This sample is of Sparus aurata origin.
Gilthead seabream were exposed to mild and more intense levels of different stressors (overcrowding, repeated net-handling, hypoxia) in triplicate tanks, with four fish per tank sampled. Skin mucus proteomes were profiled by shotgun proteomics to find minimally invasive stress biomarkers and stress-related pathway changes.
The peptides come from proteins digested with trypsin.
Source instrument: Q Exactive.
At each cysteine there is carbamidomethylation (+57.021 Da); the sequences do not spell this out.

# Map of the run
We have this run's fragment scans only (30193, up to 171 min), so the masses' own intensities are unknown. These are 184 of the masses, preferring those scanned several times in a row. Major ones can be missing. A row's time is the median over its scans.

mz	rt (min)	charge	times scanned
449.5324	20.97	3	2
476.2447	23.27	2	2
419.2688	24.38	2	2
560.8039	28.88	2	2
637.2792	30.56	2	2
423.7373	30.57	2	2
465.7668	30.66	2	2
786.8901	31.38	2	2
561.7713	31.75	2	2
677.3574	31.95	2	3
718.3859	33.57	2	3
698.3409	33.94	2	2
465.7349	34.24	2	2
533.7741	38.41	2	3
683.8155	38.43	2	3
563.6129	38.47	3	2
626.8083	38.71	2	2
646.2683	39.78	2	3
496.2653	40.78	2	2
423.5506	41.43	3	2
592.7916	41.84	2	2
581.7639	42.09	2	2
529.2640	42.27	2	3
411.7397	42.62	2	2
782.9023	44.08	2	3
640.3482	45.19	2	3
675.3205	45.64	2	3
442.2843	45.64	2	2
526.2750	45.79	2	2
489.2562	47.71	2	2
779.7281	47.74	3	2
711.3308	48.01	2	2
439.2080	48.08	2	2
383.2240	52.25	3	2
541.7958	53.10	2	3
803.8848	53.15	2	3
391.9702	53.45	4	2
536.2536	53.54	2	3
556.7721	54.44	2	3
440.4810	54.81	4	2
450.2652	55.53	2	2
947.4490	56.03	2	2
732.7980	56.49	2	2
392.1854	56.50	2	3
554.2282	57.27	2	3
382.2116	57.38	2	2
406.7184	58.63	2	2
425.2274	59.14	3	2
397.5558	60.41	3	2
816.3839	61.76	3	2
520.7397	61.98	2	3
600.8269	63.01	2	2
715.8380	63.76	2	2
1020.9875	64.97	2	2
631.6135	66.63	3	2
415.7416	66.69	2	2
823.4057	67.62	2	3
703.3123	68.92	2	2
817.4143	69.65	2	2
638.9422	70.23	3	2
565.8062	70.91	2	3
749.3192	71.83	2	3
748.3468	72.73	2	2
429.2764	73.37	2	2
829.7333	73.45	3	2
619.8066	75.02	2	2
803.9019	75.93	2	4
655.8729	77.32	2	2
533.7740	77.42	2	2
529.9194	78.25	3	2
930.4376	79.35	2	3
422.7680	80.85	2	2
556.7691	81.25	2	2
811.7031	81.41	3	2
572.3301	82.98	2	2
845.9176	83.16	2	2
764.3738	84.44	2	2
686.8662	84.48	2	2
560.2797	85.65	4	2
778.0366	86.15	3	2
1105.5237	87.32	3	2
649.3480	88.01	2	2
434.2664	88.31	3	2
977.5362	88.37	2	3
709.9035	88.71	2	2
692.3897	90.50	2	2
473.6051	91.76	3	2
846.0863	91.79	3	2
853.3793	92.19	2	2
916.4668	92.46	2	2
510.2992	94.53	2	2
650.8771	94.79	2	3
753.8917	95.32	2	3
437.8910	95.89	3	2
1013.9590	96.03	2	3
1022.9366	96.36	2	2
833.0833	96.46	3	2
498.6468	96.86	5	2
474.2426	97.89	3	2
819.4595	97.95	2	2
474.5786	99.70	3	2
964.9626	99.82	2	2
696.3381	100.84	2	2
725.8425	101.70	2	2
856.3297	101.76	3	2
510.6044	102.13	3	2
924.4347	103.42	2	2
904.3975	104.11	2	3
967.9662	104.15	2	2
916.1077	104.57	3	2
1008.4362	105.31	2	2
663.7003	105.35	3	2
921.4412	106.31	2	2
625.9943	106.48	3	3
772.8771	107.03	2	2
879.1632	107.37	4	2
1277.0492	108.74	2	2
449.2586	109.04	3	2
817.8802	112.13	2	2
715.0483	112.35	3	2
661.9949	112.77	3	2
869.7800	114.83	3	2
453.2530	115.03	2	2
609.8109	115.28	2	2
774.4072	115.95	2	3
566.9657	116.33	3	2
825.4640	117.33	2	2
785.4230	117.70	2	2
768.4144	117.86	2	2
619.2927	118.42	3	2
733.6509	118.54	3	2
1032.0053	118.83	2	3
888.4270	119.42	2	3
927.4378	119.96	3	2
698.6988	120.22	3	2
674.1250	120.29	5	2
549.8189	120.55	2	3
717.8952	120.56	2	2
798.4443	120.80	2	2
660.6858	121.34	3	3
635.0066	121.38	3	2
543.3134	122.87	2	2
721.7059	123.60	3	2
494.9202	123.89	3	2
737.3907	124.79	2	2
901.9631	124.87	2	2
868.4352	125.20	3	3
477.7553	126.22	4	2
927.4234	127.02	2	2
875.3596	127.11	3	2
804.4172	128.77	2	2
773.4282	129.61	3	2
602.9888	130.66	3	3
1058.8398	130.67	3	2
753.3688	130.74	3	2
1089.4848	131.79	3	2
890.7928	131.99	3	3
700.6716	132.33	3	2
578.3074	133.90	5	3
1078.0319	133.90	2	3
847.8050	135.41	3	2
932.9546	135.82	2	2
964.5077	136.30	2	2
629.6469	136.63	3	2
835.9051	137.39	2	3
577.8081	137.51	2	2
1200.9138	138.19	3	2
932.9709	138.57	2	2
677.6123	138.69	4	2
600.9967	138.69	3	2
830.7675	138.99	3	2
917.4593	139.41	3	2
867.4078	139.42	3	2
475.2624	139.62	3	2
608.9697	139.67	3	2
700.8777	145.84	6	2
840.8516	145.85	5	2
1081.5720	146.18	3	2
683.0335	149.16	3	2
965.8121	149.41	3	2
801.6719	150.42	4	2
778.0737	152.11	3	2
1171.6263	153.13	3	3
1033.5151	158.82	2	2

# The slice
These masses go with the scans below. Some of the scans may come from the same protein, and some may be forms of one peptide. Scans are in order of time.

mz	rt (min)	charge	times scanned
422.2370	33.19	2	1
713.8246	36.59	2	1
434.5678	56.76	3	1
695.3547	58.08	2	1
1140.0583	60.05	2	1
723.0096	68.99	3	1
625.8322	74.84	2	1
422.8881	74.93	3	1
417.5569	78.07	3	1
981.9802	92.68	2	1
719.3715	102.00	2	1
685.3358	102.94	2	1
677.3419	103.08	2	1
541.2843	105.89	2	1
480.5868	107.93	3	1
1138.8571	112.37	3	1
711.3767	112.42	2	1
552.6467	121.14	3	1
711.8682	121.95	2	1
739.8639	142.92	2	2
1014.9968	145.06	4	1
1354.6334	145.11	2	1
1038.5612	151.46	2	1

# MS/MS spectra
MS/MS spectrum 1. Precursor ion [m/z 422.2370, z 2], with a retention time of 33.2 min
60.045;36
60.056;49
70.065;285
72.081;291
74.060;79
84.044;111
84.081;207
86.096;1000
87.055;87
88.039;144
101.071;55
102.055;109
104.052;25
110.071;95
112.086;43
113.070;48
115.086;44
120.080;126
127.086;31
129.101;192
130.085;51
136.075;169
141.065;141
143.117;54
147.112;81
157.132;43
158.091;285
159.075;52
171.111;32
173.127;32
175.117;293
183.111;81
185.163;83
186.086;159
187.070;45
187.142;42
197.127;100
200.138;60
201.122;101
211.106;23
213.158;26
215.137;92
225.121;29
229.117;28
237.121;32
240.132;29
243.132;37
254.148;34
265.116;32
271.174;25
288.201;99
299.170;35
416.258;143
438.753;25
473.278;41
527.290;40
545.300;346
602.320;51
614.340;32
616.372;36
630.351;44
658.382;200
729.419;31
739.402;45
Candidates: {"NAIEQLR": "almost certain, 99%"}
Annotated peaks: imm. E-H2O (84.044) | imm. L/I (86.096) | a(1) (87.055) | imm. Q (101.071) | imm. E (102.055) | imm. R-NH3 (112.086) | a(2) (158.091) | y(1) (175.117) | b(2) (186.086) | int. IE-CO (215.137) | int. IE-H2O (225.121) | int. IE (243.132) | a(3) (271.174) | y(2) (288.201) | b(3) (299.170) | y(3) (416.258) | y(4)-H2O (527.290) | y(4) (545.300) | y(5) (658.382) | y(6) (729.419)

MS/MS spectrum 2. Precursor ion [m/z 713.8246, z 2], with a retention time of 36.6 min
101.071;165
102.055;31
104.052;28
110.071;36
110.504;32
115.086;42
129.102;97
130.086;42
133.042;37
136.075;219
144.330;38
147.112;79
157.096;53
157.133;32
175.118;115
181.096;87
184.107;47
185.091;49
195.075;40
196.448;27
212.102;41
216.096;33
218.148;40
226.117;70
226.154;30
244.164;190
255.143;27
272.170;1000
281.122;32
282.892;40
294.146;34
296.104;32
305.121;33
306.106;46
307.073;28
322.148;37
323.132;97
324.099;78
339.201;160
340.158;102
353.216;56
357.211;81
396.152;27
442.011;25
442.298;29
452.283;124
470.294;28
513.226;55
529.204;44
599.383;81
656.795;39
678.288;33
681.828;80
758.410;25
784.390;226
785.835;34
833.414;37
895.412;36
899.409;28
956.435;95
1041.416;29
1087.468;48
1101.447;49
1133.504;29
Candidates: {"NPQMGDPNSVDPR": "almost certain, 99%"}
Annotated peaks: imm. Q (101.071) | imm. M (104.052) | y(1) (175.118) | a(2) (184.107) | b(2)-NH3 (195.075) | b(2) (212.102) | int. PQ (226.117) | y(2)-NH3 (255.143) | y(2) (272.170) | b(3)-H2O (322.148) | b(3)-NH3 (323.132) | b(3) (340.158) | int. PNSVD (513.226) | int. PQMGD (529.204) | y(12)++ (656.795) | y(7) (784.390) | y(8) (899.409) | y(9) (956.435) | y(10) (1087.468)

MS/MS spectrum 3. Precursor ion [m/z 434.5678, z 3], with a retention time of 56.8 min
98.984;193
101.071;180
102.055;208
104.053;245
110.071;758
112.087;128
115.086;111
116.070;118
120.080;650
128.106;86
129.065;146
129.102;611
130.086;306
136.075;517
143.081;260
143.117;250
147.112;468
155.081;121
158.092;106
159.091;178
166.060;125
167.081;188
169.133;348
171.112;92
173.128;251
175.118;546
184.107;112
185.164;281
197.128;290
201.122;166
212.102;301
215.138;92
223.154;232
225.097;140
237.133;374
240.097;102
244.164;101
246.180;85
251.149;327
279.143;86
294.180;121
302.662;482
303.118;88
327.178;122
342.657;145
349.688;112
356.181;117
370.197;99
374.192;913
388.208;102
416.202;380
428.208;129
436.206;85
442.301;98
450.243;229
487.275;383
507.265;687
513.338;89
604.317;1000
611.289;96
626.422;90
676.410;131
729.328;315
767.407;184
Candidates: {"VHHIPNPGFQR": "almost certain, 99%"}
Annotated peaks: imm. Q (101.071) | imm. H (110.071) | imm. R-NH3 (112.087) | imm. F (120.080) | y(1)-NH3 (158.092) | y(1) (175.118) | b(2) (237.133) | y(5)++ (302.662) | b(6)++ (349.688) | b(3)-H2O (356.181) | b(3) (374.192) | int. HHI (388.208) | y(3) (450.243) | b(4) (487.275) | y(4) (507.265) | y(5) (604.317)

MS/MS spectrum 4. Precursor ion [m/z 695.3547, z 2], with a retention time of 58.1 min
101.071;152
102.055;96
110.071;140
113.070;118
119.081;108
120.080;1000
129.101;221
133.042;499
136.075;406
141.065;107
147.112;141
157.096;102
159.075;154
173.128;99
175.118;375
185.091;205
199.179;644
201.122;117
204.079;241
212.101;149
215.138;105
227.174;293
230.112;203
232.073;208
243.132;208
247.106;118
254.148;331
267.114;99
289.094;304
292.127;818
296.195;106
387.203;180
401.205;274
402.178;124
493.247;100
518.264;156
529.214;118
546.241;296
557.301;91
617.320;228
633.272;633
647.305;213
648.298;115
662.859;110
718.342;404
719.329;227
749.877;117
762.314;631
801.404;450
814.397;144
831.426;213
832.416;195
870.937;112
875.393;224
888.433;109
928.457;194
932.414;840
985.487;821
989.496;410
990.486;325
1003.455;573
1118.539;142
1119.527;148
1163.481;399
Candidates: {"ASLEGTLAETQNR": "almost certain, 99%"}
Annotated peaks: imm. Q (101.071) | imm. E (102.055) | b(2)-H2O (141.065) | b(2) (159.075) | y(1) (175.118) | b(3)-H2O (254.148) | y(4) (518.264) | y(5) (647.305) | y(6) (718.342) | y(7)-NH3 (814.397) | y(7) (831.426) | y(9) (989.496) | y(10) (1118.539)
Likely co-fragmented peptide: LLCAGLESPNCR [z=2] - b(2) (227.174) | b(3) (387.203) | y(4) (546.241) | y(5) (633.272) | y(6) (762.314) | y(7) (875.393) | y(8) (932.414) | y(9) (1003.455) | y(10) (1163.481)

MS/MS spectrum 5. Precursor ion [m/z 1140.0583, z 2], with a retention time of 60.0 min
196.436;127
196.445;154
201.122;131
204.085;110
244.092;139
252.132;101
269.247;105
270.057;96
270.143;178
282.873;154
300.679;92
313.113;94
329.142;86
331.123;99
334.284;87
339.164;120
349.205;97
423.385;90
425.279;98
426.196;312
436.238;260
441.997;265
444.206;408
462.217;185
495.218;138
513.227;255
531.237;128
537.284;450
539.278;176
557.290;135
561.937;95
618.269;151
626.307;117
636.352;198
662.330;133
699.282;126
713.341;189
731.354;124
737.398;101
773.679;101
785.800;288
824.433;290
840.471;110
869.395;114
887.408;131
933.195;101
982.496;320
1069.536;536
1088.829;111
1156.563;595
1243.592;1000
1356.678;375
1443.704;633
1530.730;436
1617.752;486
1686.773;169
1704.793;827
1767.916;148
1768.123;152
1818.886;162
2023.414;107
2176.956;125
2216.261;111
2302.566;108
Candidates: {"ISSSSLSSSSLSSSSASTVTSTTK": "almost certain, 99%"}
Annotated peaks: b(2) (201.122) | b(3)-H2O (270.143) | y(3) (349.205) | y(4) (436.238) | b(5)-H2O (444.206) | b(5) (462.217) | y(5) (537.284) | b(6)-H2O (557.290) | y(6) (636.352) | b(7) (662.330) | b(8)-H2O (731.354) | y(7) (737.398) | y(8) (824.433) | y(10) (982.496) | y(11) (1069.536) | y(12) (1156.563) | y(13) (1243.592) | y(14) (1356.678) | y(15) (1443.704) | y(16) (1530.730) | y(17) (1617.752) | y(18)-H2O (1686.773) | y(18) (1704.793)

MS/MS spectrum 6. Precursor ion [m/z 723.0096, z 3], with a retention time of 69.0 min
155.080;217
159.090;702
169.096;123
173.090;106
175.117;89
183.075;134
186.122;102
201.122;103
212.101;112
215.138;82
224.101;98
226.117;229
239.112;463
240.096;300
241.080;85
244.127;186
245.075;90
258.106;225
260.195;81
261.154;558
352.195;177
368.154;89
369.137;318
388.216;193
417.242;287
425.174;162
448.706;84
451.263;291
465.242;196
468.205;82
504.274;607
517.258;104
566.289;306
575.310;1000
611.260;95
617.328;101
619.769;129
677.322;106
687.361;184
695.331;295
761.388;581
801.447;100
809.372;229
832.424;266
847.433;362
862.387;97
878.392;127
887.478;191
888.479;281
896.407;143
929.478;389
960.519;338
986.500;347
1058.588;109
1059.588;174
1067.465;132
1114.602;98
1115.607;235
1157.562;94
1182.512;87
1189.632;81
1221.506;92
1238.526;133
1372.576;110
Candidates: {"HTIVDENSNGNGPAWASGVNK": "almost certain, 99%"}
Annotated peaks: int. GP (155.080) | imm. W (159.090) | int. PA (169.096) | int. TI (215.138) | int. GPA (226.117) | b(2) (239.112) | y(2)-NH3 (244.127) | int. DE (245.075) | y(2) (261.154) | b(3) (352.195) | y(4) (417.242) | b(8)++ (448.706) | b(4) (451.263) | y(9)++ (465.242) | y(5) (504.274) | b(5) (566.289) | y(6) (575.310) | b(12)-NH3++ (611.260) | b(12)++ (619.769) | b(6)-H2O (677.322) | b(6) (695.331) | y(7) (761.388) | b(7) (809.372) | y(8) (832.424) | b(8)-H2O (878.392) | b(8) (896.407) | y(9) (929.478) | y(10) (986.500) | b(10) (1067.465) | y(12) (1157.562) | b(12)-NH3 (1221.506) | b(12) (1238.526)

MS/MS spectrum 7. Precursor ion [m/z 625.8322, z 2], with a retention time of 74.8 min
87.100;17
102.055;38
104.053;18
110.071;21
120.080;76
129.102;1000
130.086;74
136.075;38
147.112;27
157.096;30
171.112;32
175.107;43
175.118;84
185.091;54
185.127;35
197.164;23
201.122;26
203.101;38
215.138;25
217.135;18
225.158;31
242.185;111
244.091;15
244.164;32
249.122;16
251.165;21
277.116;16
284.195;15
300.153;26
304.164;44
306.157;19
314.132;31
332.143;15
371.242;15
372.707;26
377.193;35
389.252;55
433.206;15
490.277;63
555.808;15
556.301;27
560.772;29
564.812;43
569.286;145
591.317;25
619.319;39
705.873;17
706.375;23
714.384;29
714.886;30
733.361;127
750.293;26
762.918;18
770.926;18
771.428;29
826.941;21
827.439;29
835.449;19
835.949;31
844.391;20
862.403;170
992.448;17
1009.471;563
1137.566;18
Candidates: {"LKFENELAMR": "almost certain, 99%"}
Annotated peaks: imm. E (102.055) | imm. M (104.053) | imm. F (120.080) | y(1) (175.118) | int. LA (185.127) | b(2)-NH3 (225.158) | b(2) (242.185) | int. EN (244.091) | int. FE-CO (249.122) | int. FE (277.116) | y(2) (306.157) | b(3)-H2O (371.242) | y(3) (377.193) | b(3) (389.252) | y(4) (490.277) | y(9)-NH3++ (560.772) | y(9)++ (569.286) | y(5) (619.319) | y(6) (733.361) | y(7)-H2O (844.391) | y(7) (862.403) | y(8)-NH3 (992.448) | y(8) (1009.471) | y(9) (1137.566)

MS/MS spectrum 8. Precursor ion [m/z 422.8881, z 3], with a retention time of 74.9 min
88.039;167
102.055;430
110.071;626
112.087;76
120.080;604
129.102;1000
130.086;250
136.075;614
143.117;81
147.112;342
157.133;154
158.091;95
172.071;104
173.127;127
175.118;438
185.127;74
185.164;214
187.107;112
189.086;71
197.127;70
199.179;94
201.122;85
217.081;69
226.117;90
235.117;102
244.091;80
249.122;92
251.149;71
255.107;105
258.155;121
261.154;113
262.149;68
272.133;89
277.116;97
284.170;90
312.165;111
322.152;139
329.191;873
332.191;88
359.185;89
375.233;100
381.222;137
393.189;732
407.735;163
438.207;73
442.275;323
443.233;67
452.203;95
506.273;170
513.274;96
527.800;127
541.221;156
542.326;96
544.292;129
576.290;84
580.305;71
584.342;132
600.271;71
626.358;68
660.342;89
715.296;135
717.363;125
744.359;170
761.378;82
Relative to scan 7, this peptide measures about 15.99 Da heavier. Recurring here: scan 7's y(1). Moved by the same mass: scan 7's y(2) to 322.152, y(3) to 393.189, y(4) to 506.273.
Candidates: {"LKFENELAM[+15.9949]R": "highly likely, 90%"}
Annotated peaks: imm. E (102.055) | imm. R-NH3 (112.087) | imm. F (120.080) | y(1)-NH3 (158.091) | y(1) (175.118) | y(2)-CH4SO (258.155) | y(2) (322.152) | y(3)-CH4SO (329.191) | y(3) (393.189) | y(4)-CH4SO (442.275) | y(4) (506.273) | b(6) (761.378)

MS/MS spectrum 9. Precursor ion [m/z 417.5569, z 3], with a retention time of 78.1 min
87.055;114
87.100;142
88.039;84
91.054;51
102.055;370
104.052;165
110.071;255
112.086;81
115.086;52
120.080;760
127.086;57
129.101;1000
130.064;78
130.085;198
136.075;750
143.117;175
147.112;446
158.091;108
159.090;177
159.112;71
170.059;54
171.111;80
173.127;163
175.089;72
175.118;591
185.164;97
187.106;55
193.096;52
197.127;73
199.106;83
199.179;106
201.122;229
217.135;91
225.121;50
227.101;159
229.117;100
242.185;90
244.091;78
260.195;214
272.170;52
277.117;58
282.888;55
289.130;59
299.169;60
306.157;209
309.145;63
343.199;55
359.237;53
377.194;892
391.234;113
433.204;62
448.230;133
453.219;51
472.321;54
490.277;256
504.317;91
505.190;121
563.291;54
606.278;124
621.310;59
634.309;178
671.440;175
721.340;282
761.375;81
Same neutral mass as scan 7, in a different charge state, but 3 min later. Recurring here: scan 7's b(2), y(1), y(2), y(3) and y(4).
Candidates: {"LKFENELAMR": "almost certain, 99%"}
Annotated peaks: imm. N (87.055) | imm. E (102.055) | imm. M (104.052) | imm. R-NH3 (112.086) | imm. F (120.080) | y(1)-NH3 (158.091) | y(1) (175.118) | b(2) (242.185) | y(2)-NH3 (289.130) | y(2) (306.157) | y(3) (377.194) | y(4) (490.277) | b(6) (761.375)

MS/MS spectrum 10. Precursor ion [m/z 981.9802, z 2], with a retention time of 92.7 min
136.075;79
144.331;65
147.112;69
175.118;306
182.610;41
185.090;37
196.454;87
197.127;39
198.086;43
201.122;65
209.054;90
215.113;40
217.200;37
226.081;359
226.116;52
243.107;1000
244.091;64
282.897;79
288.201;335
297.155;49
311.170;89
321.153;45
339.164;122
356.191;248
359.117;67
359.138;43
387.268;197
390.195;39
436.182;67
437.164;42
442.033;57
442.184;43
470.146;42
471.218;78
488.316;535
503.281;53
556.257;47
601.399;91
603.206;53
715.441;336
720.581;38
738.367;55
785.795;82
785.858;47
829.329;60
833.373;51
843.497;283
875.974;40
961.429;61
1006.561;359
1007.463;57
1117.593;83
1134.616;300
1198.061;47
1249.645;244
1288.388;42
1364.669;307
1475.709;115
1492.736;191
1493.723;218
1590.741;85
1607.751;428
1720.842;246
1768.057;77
Candidates: {"NQLDQDDQYQNITVLR": "almost certain, 99%"}
Annotated peaks: imm. Y (136.075) | y(1) (175.118) | int. TV (201.122) | a(2) (215.113) | b(2)-NH3 (226.081) | b(2) (243.107) | int. DQ (244.091) | y(2) (288.201) | b(3)-NH3 (339.164) | b(3) (356.191) | int. DQD (359.117) | y(3) (387.268) | b(4) (471.218) | y(4) (488.316) | y(5) (601.399) | y(6) (715.441) | b(7) (829.329) | y(7) (843.497) | y(8) (1006.561) | y(9)-NH3 (1117.593) | y(9) (1134.616) | y(10) (1249.645) | y(11) (1364.669) | y(12)-NH3 (1475.709) | y(12) (1492.736) | y(13)-NH3 (1590.741) | y(13) (1607.751) | y(14) (1720.842)
Likely co-fragmented peptide: CPTDELSLTNCAVINEK [z=2] - y(1) (147.112) | b(3) (359.138) | y(3) (390.195) | y(4) (503.281) | b(5) (603.206)

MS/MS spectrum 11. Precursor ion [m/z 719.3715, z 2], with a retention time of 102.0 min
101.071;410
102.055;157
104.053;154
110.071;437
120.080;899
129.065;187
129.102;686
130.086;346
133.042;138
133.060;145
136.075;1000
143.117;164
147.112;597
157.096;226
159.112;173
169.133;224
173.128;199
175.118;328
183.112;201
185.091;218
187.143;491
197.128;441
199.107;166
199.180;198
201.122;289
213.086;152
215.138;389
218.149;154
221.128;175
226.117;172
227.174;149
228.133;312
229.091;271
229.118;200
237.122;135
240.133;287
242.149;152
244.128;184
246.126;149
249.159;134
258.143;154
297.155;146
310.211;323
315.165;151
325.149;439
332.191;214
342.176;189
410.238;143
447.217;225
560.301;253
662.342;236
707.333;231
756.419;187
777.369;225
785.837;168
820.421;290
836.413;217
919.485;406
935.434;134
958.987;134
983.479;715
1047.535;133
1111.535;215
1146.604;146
Candidates: {"INGGIYLM[+15.9949]IDNAK": "almost certain, 99%"}
Annotated peaks: imm. M (104.053) | y(1)-H2O (129.102) | y(1)-NH3 (130.086) | imm. Y (136.075) | y(1) (147.112) | y(2)-NH3 (201.122) | y(2) (218.149) | b(2) (228.133) | int. NGG (229.091) | y(3)-NH3 (315.165) | b(4)-NH3 (325.149) | y(3) (332.191) | b(4) (342.176) | y(4) (447.217) | y(5) (560.301) | y(6) (707.333) | y(7)-CH4SO (756.419) | y(7) (820.421) | y(8)-CH4SO (919.485) | y(8) (983.479) | y(11)-CH4SO (1146.604)

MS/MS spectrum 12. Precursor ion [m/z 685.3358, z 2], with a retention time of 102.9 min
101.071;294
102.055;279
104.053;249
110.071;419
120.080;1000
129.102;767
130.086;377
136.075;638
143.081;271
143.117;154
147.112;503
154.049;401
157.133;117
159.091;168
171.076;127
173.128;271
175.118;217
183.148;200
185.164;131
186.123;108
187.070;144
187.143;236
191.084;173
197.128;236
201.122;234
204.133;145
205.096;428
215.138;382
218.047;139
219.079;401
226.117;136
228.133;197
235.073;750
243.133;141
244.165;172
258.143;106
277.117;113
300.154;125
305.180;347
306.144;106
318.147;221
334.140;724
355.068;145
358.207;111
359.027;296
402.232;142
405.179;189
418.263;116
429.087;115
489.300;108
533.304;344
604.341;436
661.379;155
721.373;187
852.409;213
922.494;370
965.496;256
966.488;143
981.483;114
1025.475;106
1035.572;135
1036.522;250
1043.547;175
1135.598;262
Candidates: {"SM[+15.9949]VALMDTSITGK": "almost certain, 99%"}
Annotated peaks: imm. M (104.053) | y(1)-H2O (129.102) | y(1)-NH3 (130.086) | y(1) (147.112) | b(2)-CH4SO (171.076) | y(2)-H2O (186.123) | y(2) (204.133) | b(2) (235.073) | y(3) (305.180) | a(3) (306.144) | int. M[+15.9949]VA (318.147) | b(3) (334.140) | b(4) (405.179) | y(4) (418.263) | y(7) (721.373) | y(8) (852.409) | y(9) (965.496) | y(10) (1036.522) | y(11) (1135.598)

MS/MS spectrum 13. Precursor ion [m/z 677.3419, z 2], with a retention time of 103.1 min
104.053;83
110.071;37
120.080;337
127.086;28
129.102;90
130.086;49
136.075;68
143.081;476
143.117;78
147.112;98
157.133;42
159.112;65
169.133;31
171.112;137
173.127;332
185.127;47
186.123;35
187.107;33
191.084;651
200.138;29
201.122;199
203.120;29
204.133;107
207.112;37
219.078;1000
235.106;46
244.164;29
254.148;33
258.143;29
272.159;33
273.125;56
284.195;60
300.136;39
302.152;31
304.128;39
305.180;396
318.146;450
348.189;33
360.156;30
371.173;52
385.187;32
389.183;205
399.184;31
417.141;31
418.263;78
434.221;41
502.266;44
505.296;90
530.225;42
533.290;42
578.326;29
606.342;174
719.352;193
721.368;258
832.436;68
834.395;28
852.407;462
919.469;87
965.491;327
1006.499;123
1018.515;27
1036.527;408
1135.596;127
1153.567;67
Against scan 12, this peptide measures about 15.99 Da lighter. The peaks in common include that scan's y(2), y(3), y(4), y(7), y(8), y(9), y(10) and y(11). Shifted by that mass: scan 12's b(2) to 219.078, b(3) to 318.146, b(4) to 389.183.
Candidates: {"SMVALMDTSITGK": "almost certain, 99%"}
Annotated peaks: imm. M (104.053) | y(1)-H2O (129.102) | y(1)-NH3 (130.086) | int. VA-CO (143.117) | y(1) (147.112) | int. AL-CO (157.133) | int. VA (171.112) | int. SI-CO (173.127) | int. AL (185.127) | y(2)-H2O (186.123) | y(2)-NH3 (187.107) | a(2) (191.084) | int. SI (201.122) | y(2) (204.133) | b(2) (219.078) | int. ITG-H2O (254.148) | int. ITG (272.159) | int. VAL (284.195) | b(3)-H2O (300.136) | int. MVA (302.152) | y(3) (305.180) | b(3) (318.146) | int. LMD (360.156) | b(4)-H2O (371.173) | b(4) (389.183) | y(4) (418.263) | b(5) (502.266) | y(5) (505.296) | y(6) (606.342) | y(7) (721.368) | y(8)-H2O (834.395) | y(8) (852.407) | y(9) (965.491) | y(10)-H2O (1018.515) | y(10) (1036.527) | y(11) (1135.596)

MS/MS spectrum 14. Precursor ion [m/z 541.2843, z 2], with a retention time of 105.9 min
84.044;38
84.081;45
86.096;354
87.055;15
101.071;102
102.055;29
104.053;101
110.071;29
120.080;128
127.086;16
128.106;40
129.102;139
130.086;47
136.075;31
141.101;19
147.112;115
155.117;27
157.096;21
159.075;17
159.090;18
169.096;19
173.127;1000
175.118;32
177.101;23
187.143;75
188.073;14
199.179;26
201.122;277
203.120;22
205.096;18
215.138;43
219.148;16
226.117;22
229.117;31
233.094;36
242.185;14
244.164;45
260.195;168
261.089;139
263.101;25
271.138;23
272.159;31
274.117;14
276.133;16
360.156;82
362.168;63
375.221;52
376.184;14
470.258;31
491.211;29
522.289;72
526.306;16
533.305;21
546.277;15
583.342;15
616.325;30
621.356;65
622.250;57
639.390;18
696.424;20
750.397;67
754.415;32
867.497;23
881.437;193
Candidates: {"TVMEVFDIK": "almost certain, 99%"}
Annotated peaks: imm. E-H2O (84.044) | imm. K-NH3 (84.081) | imm. L/I (86.096) | imm. E (102.055) | imm. M (104.053) | imm. F (120.080) | y(1)-H2O (129.102) | y(1)-NH3 (130.086) | y(1) (147.112) | a(2) (173.127) | b(2) (201.122) | int. EV (229.117) | int. ME-CO (233.094) | y(2)-H2O (242.185) | y(2) (260.195) | int. ME (261.089) | int. FD (263.101) | int. VME (360.156) | int. VFD (362.168) | y(3) (375.221) | int. EVF (376.184) | int. EVFD (491.211) | y(4) (522.289) | y(5) (621.356) | y(6) (750.397) | y(7) (881.437)
Likely co-fragmented peptide: TGLLLLPEPK [z=2] - b(2) (159.075) | y(2) (244.164) | b(3) (272.159) | y(4) (470.258) | y(5) (583.342) | y(6) (696.424)

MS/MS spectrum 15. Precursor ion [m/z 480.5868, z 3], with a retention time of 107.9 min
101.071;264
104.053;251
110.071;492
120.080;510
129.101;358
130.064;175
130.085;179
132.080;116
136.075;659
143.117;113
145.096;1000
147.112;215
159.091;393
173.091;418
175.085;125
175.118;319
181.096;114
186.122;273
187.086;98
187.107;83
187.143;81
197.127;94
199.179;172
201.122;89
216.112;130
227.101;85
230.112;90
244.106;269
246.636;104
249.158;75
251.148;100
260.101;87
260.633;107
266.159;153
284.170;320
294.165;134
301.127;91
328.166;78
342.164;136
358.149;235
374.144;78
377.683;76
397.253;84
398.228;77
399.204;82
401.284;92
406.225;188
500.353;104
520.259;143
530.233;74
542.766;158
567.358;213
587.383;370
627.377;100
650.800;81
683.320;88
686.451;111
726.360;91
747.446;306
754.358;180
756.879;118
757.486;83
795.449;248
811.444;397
Candidates: {"TAGWNVPM[+15.9949]GLIHK": "almost certain, 99%"}
Annotated peaks: imm. M (104.053) | imm. H (110.071) | y(1)-H2O (129.101) | y(1)-NH3 (130.085) | a(2) (145.096) | y(1) (147.112) | imm. W (159.091) | b(2) (173.091) | b(3) (230.112) | y(2)-H2O (266.159) | y(2) (284.170) | int. GWN (358.149) | y(3) (397.253) | y(7)++ (406.225) | b(5) (530.233) | y(5) (567.358) | y(7)-CH4SO (747.446) | y(7) (811.444)

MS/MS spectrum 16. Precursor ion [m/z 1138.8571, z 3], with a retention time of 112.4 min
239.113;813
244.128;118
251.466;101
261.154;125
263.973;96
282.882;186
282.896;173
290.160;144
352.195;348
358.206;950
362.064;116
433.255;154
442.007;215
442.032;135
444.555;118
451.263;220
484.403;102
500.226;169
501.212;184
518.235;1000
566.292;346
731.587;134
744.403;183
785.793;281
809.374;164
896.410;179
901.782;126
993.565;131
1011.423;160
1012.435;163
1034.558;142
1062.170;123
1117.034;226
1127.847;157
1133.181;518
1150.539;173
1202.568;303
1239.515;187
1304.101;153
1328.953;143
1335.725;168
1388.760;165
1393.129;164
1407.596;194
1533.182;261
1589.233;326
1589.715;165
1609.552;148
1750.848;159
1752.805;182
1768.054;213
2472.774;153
Compared with scan 6, the neutral mass is about 1247.54 Da heavier. Recurring here: scan 6's b(2), b(3), b(4), b(5), b(7), b(8) and y(2).
Candidates: {"HTIVDENSN[+0.9840]GNGPAWASGVNKDDYQLICPNK": "highly likely, 95%"}
Annotated peaks: b(2) (239.113) | y(2)-NH3 (244.128) | y(2) (261.154) | b(3) (352.195) | y(3) (358.206) | b(4)-H2O (433.255) | b(4) (451.263) | y(4)-H2O (500.226) | y(4)-NH3 (501.212) | y(4) (518.235) | b(5) (566.292) | y(6) (744.403) | b(7) (809.374) | b(8) (896.410) | b(9) (1011.423) | b(9) 13C (1012.435) | y(20)++ (1117.034) | parent-NH3+++ (1133.181) | y(9) (1150.539) | y(22)++ (1202.568) | b(12) (1239.515) | b(14) (1407.596) | y(15) (1750.848)

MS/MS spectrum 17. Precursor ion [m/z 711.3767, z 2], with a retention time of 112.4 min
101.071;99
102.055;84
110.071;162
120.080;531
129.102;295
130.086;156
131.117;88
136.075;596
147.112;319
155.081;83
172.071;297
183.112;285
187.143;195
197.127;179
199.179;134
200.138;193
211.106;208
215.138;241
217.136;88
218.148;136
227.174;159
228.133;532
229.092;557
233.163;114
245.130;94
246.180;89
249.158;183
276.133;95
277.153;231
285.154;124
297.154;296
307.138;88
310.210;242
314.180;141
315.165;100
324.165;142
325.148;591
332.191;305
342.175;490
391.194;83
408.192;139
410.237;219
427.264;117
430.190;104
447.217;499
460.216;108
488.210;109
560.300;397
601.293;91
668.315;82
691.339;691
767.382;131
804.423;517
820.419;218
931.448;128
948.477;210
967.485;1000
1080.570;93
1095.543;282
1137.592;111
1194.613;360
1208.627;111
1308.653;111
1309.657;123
Relative to scan 11, the neutral mass is about 15.99 Da lighter. The peaks in common include scan 11's b(2), b(4), y(1), y(2), y(3), y(4) and y(5). Moved by the same mass: scan 11's y(6) to 691.339, y(7) to 804.423, y(8) to 967.485.
Candidates: {"INGGIYLMIDNAK": "almost certain, 99%"}
Annotated peaks: y(1)-H2O (129.102) | y(1)-NH3 (130.086) | imm. Y (136.075) | y(1) (147.112) | int. NG (172.071) | a(2) (200.138) | b(2)-NH3 (211.106) | int. LM-CO (217.136) | y(2) (218.148) | b(2) (228.133) | int. NGG (229.092) | int. LM (245.130) | int. IY-CO (249.158) | int. IY (277.153) | b(3) (285.154) | y(3)-H2O (314.180) | y(3)-NH3 (315.165) | b(4)-H2O (324.165) | b(4)-NH3 (325.148) | y(3) (332.191) | b(4) (342.175) | int. GGIY (391.194) | int. YLM (408.192) | y(4)-NH3 (430.190) | y(4) (447.217) | y(5) (560.300) | b(6)-NH3 (601.293) | y(6) (691.339) | y(7) (804.423) | y(8) (967.485) | y(9) (1080.570) | y(10) (1137.592) | y(11) (1194.613) | y(12) (1308.653) | y(12) 13C (1309.657)

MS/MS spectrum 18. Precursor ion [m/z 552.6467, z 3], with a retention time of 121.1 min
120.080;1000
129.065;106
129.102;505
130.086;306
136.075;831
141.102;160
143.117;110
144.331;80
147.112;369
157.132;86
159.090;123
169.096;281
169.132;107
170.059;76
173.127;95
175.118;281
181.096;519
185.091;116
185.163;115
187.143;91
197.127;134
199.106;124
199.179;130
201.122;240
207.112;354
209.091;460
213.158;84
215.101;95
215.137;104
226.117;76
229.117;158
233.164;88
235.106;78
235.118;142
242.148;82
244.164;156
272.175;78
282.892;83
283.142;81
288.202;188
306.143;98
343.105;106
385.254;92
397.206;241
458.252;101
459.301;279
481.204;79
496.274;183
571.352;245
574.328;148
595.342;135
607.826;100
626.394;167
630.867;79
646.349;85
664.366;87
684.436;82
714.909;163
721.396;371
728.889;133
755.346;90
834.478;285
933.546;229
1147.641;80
Candidates: no peptide assigned

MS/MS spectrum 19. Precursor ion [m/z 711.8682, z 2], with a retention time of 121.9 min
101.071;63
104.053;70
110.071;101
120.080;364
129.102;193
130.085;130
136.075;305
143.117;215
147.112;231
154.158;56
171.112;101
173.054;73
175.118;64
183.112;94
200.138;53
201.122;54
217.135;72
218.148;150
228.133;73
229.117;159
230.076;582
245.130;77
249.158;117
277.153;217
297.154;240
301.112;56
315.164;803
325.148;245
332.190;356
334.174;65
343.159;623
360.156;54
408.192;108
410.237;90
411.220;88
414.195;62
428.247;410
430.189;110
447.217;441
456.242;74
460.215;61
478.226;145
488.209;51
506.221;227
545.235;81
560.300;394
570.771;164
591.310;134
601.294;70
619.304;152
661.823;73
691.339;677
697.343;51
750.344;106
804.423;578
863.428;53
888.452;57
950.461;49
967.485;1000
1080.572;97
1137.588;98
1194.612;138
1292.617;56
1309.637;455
Against scan 17, this peptide measures about 0.98 Da heavier. The peaks in common include scan 17's y(4), y(5), y(6), y(7), y(8), y(9), y(10) and y(11). Moved by the same mass: that scan's b(2) to 229.117, b(4) to 343.159, y(12) to 1309.637.
Candidates: {"IN[+0.9840]GGIYLMIDNAK": "almost certain, 99%"}
Annotated peaks: imm. M (104.053) | y(1)-H2O (129.102) | y(1)-NH3 (130.085) | imm. Y (136.075) | int. GI-CO (143.117) | y(1) (147.112) | int. GI (171.112) | int. N[+0.9840]G (173.054) | y(2)-H2O (200.138) | a(2) (201.122) | int. LM-CO (217.135) | y(2) (218.148) | int. GGI (228.133) | b(2) (229.117) | int. DN (230.076) | int. LM (245.130) | int. IY-CO (249.158) | int. IY (277.153) | int. DNA (301.112) | y(3)-NH3 (315.164) | b(4)-H2O (325.148) | y(3) (332.190) | int. GIY (334.174) | b(4) (343.159) | int. MID (360.156) | int. YLM (408.192) | int. IDNA (414.195) | a(5) (428.247) | y(4)-NH3 (430.189) | y(4) (447.217) | b(5) (456.242) | y(5) (560.300) | a(6) (591.310) | b(6)-H2O (601.294) | b(6) (619.304) | y(6) (691.339) | y(7) (804.423) | b(8) (863.428) | y(8)-NH3 (950.461) | y(8) (967.485) | y(9) (1080.572) | y(10) (1137.588) | y(11) (1194.612) | y(12)-NH3 (1292.617) | y(12) (1309.637)

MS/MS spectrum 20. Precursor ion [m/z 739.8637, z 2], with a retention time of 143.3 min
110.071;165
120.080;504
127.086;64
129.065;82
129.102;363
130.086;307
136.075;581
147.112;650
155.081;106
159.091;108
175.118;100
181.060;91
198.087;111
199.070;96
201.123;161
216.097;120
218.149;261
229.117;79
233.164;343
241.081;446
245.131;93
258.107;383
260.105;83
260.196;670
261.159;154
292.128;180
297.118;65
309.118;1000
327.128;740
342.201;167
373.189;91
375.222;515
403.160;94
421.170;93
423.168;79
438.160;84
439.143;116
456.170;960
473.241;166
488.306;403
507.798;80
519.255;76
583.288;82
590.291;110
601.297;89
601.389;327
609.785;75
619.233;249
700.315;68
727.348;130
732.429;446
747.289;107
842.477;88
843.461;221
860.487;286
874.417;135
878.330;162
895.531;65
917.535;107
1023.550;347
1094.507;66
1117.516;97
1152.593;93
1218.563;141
Candidates: {"[-17.0265]-QSQEYQMLLDIK": "almost certain, 99%"}
Annotated peaks: y(1)-H2O (129.102) | y(1)-NH3 (130.086) | imm. Y (136.075) | y(1) (147.112) | b(2)-H2O (181.060) | int. SQ-H2O (198.087) | b(2) (199.070) | int. LD-CO (201.123) | int. SQ (216.097) | int. LD (229.117) | int. ML (245.131) | int. QE (258.107) | int. QM (260.105) | y(2) (260.196) | int. YQ (292.128) | b(3)-H2O (309.118) | b(3) (327.128) | int. LLD (342.201) | int. QML (373.189) | y(3) (375.222) | int. QEY-H2O (403.160) | int. QEY (421.170) | int. YQM (423.168) | b(4)-H2O (438.160) | b(4)-NH3 (439.143) | b(4) (456.170) | int. MLLD (473.241) | y(4) (488.306) | y(5) (601.389) | b(5) (619.233) | y(6) (732.429) | b(6) (747.289) | y(7)-H2O (842.477) | y(7)-NH3 (843.461) | y(7) (860.487) | b(7) (878.330) | y(8) (1023.550) | y(9) (1152.593)

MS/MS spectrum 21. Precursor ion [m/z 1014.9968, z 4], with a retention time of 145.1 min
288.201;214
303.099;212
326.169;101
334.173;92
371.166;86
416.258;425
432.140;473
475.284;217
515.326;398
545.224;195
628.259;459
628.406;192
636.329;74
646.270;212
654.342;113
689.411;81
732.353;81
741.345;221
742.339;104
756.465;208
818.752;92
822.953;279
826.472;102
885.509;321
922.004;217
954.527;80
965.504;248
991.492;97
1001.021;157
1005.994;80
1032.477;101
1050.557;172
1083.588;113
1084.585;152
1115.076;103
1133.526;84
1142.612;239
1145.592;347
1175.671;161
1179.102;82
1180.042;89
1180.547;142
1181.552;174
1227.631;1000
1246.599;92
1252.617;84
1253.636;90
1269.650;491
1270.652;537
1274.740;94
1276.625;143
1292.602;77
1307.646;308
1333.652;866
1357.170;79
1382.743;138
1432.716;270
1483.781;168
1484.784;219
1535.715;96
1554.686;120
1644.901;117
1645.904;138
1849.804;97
Candidates: {"ASLEGTLAETQNRYGMQLAGYQNQVGMMEEQLVQLR": "highly likely, 90%"}
Annotated peaks: y(2) (288.201) | int. QNQ (371.166) | y(3) (416.258) | y(4) (515.326) | y(5) (628.406) | b(7)-H2O (654.342) | y(6) (756.465) | y(7) (885.509) | y(9) (1145.592) | y(10) (1276.625) | y(11) (1333.652) | y(12) (1432.716)

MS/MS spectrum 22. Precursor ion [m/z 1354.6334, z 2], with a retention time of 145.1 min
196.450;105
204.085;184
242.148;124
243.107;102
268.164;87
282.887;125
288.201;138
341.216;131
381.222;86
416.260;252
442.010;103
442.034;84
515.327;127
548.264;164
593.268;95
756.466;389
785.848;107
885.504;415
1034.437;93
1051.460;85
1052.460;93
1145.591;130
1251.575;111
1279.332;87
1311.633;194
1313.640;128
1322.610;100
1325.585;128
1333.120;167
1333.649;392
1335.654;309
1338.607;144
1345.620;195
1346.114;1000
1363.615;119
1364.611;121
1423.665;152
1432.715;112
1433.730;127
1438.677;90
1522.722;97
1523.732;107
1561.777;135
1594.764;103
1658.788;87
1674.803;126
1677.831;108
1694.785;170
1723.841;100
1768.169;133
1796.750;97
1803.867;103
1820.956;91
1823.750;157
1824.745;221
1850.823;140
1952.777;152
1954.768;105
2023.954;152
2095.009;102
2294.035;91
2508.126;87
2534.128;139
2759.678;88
Candidates: unknown

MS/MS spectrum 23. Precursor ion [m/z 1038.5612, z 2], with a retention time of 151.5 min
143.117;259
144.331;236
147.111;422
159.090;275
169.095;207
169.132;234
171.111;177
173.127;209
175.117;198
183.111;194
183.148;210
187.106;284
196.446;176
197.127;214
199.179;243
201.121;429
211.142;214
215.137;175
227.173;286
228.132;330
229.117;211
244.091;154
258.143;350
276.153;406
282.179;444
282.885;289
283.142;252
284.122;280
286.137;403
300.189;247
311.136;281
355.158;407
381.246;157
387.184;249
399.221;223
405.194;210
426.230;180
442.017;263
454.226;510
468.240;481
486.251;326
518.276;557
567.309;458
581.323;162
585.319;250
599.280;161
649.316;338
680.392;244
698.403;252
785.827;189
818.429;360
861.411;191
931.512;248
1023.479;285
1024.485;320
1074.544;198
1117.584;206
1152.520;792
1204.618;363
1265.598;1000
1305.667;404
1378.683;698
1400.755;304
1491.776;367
Candidates: {"LSVADVLLLECTLMLEEK": "highly likely, 90%"}
Annotated peaks: int. VA-CO (143.117) | y(1) (147.111) | int. SV-H2O (169.095) | int. VA (171.111) | a(2) (173.127) | b(2)-H2O (183.111) | int. SV (187.106) | int. TL-H2O (197.127) | int. LL-CO (199.179) | b(2) (201.121) | int. TL (215.137) | int. LL (227.173) | y(2)-H2O (258.143) | y(2) (276.153) | b(3)-H2O (282.179) | int. VAD (286.137) | b(3) (300.189) | y(3)-H2O (387.184) | int. ADVL (399.221) | y(3) (405.194) | b(5)-H2O (468.240) | b(5) (486.251) | y(4) (518.276) | b(6)-H2O (567.309) | b(6) (585.319) | y(5) (649.316) | b(7)-H2O (680.392) | b(7) (698.403) | y(8) (1023.479) | y(8) 13C (1024.485) | y(9) (1152.520) | y(10) (1265.598) | y(11) (1378.683) | y(12) (1491.776)

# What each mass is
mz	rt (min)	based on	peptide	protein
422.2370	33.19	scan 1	NAIEQLR	XRCC5
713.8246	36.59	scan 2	NPQMGDPNSVDPR	FNBP1
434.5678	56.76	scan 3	VHHIPNPGFQR	XRCC5
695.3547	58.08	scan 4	ASLEGTLAETQNR	Keratin, type I cytoskeletal 13-like (A0A671WEC4) (or a close relative)
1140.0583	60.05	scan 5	ISSSSLSSSSLSSSSASTVTSTTK	Keratin, type I cytoskeletal 13-like (A0A671WEC4) (or a close relative)
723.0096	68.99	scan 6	HTIVDENSNGNGPAWASGVNK	Serotransferrin (F2YLA1)
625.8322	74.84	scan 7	LKFENELAMR	Keratin, type I cytoskeletal 13-like (A0A671WEC4) (or a close relative)
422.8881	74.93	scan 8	LKFENELAM[+15.9949]R	Keratin, type I cytoskeletal 13-like (A0A671WEC4) (or a close relative)
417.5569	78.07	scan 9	LKFENELAMR	Keratin, type I cytoskeletal 13-like (A0A671WEC4) (or a close relative)
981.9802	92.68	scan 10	NQLDQDDQYQNITVLR	XRCC5
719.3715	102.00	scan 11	INGGIYLM[+15.9949]IDNAK	Keratin, type I cytoskeletal 13-like (A0A671WEC4) (or a close relative)
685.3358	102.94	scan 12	SM[+15.9949]VALMDTSITGK	Zgc:136872 (A0A671WMB8)
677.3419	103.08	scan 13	SMVALMDTSITGK	Zgc:136872 (A0A671WMB8)
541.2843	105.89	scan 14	TVMEVFDIK	GST3
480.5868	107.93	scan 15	TAGWNVPM[+15.9949]GLIHK	Serotransferrin (F2YLA1)
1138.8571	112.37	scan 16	HTIVDENSN[+0.9840]GNGPAWASGVNKDDYQLICPNK	Serotransferrin (F2YLA1)
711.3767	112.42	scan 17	INGGIYLMIDNAK	Keratin, type I cytoskeletal 13-like (A0A671WEC4) (or a close relative)
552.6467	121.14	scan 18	unlabelled	-
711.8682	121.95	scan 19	IN[+0.9840]GGIYLMIDNAK	Keratin, type I cytoskeletal 13-like (A0A671WEC4) (or a close relative)
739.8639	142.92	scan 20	[-17.0265]-QSQEYQMLLDIK	Keratin, type I cytoskeletal 13-like (A0A671WEC4) (or a close relative)
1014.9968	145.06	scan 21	ASLEGTLAETQNRYGMQLAGYQNQVGMMEEQLVQLR	Keratin, type I cytoskeletal 13-like (A0A671WEC4) (or a close relative)
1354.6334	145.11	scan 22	unlabelled	-
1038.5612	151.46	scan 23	LSVADVLLLECTLMLEEK	GST3

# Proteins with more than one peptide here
- Scans 1, 3 and 10: 3 peptides of X-ray repair cross-complementing protein 5 (XRCC5, A0A671Z2U8). These scans cover residues 64-79, 223-229 and 472-482 of its 725 residues.
- Scans 4, 5, 7, 8, 9, 11, 17, 19, 20 and 21: 6 peptides of Keratin, type I cytoskeletal 13-like (LOC115575999, A0A671WEC4). These scans cover residues 166-178, 186-195, 337-372, 378-389 and 411-434 of its 461 residues.
- Scans 6, 15 and 16: 3 peptides of Serotransferrin (Tf, F2YLA1). These scans cover residues 459-471 and 543-573 of its 691 residues.
- Scans 14 and 23: 2 peptides of Glutathione S-transferase (GST3, M9P0A9). These scans cover residues 149-166 and 211-219 of its 222 residues.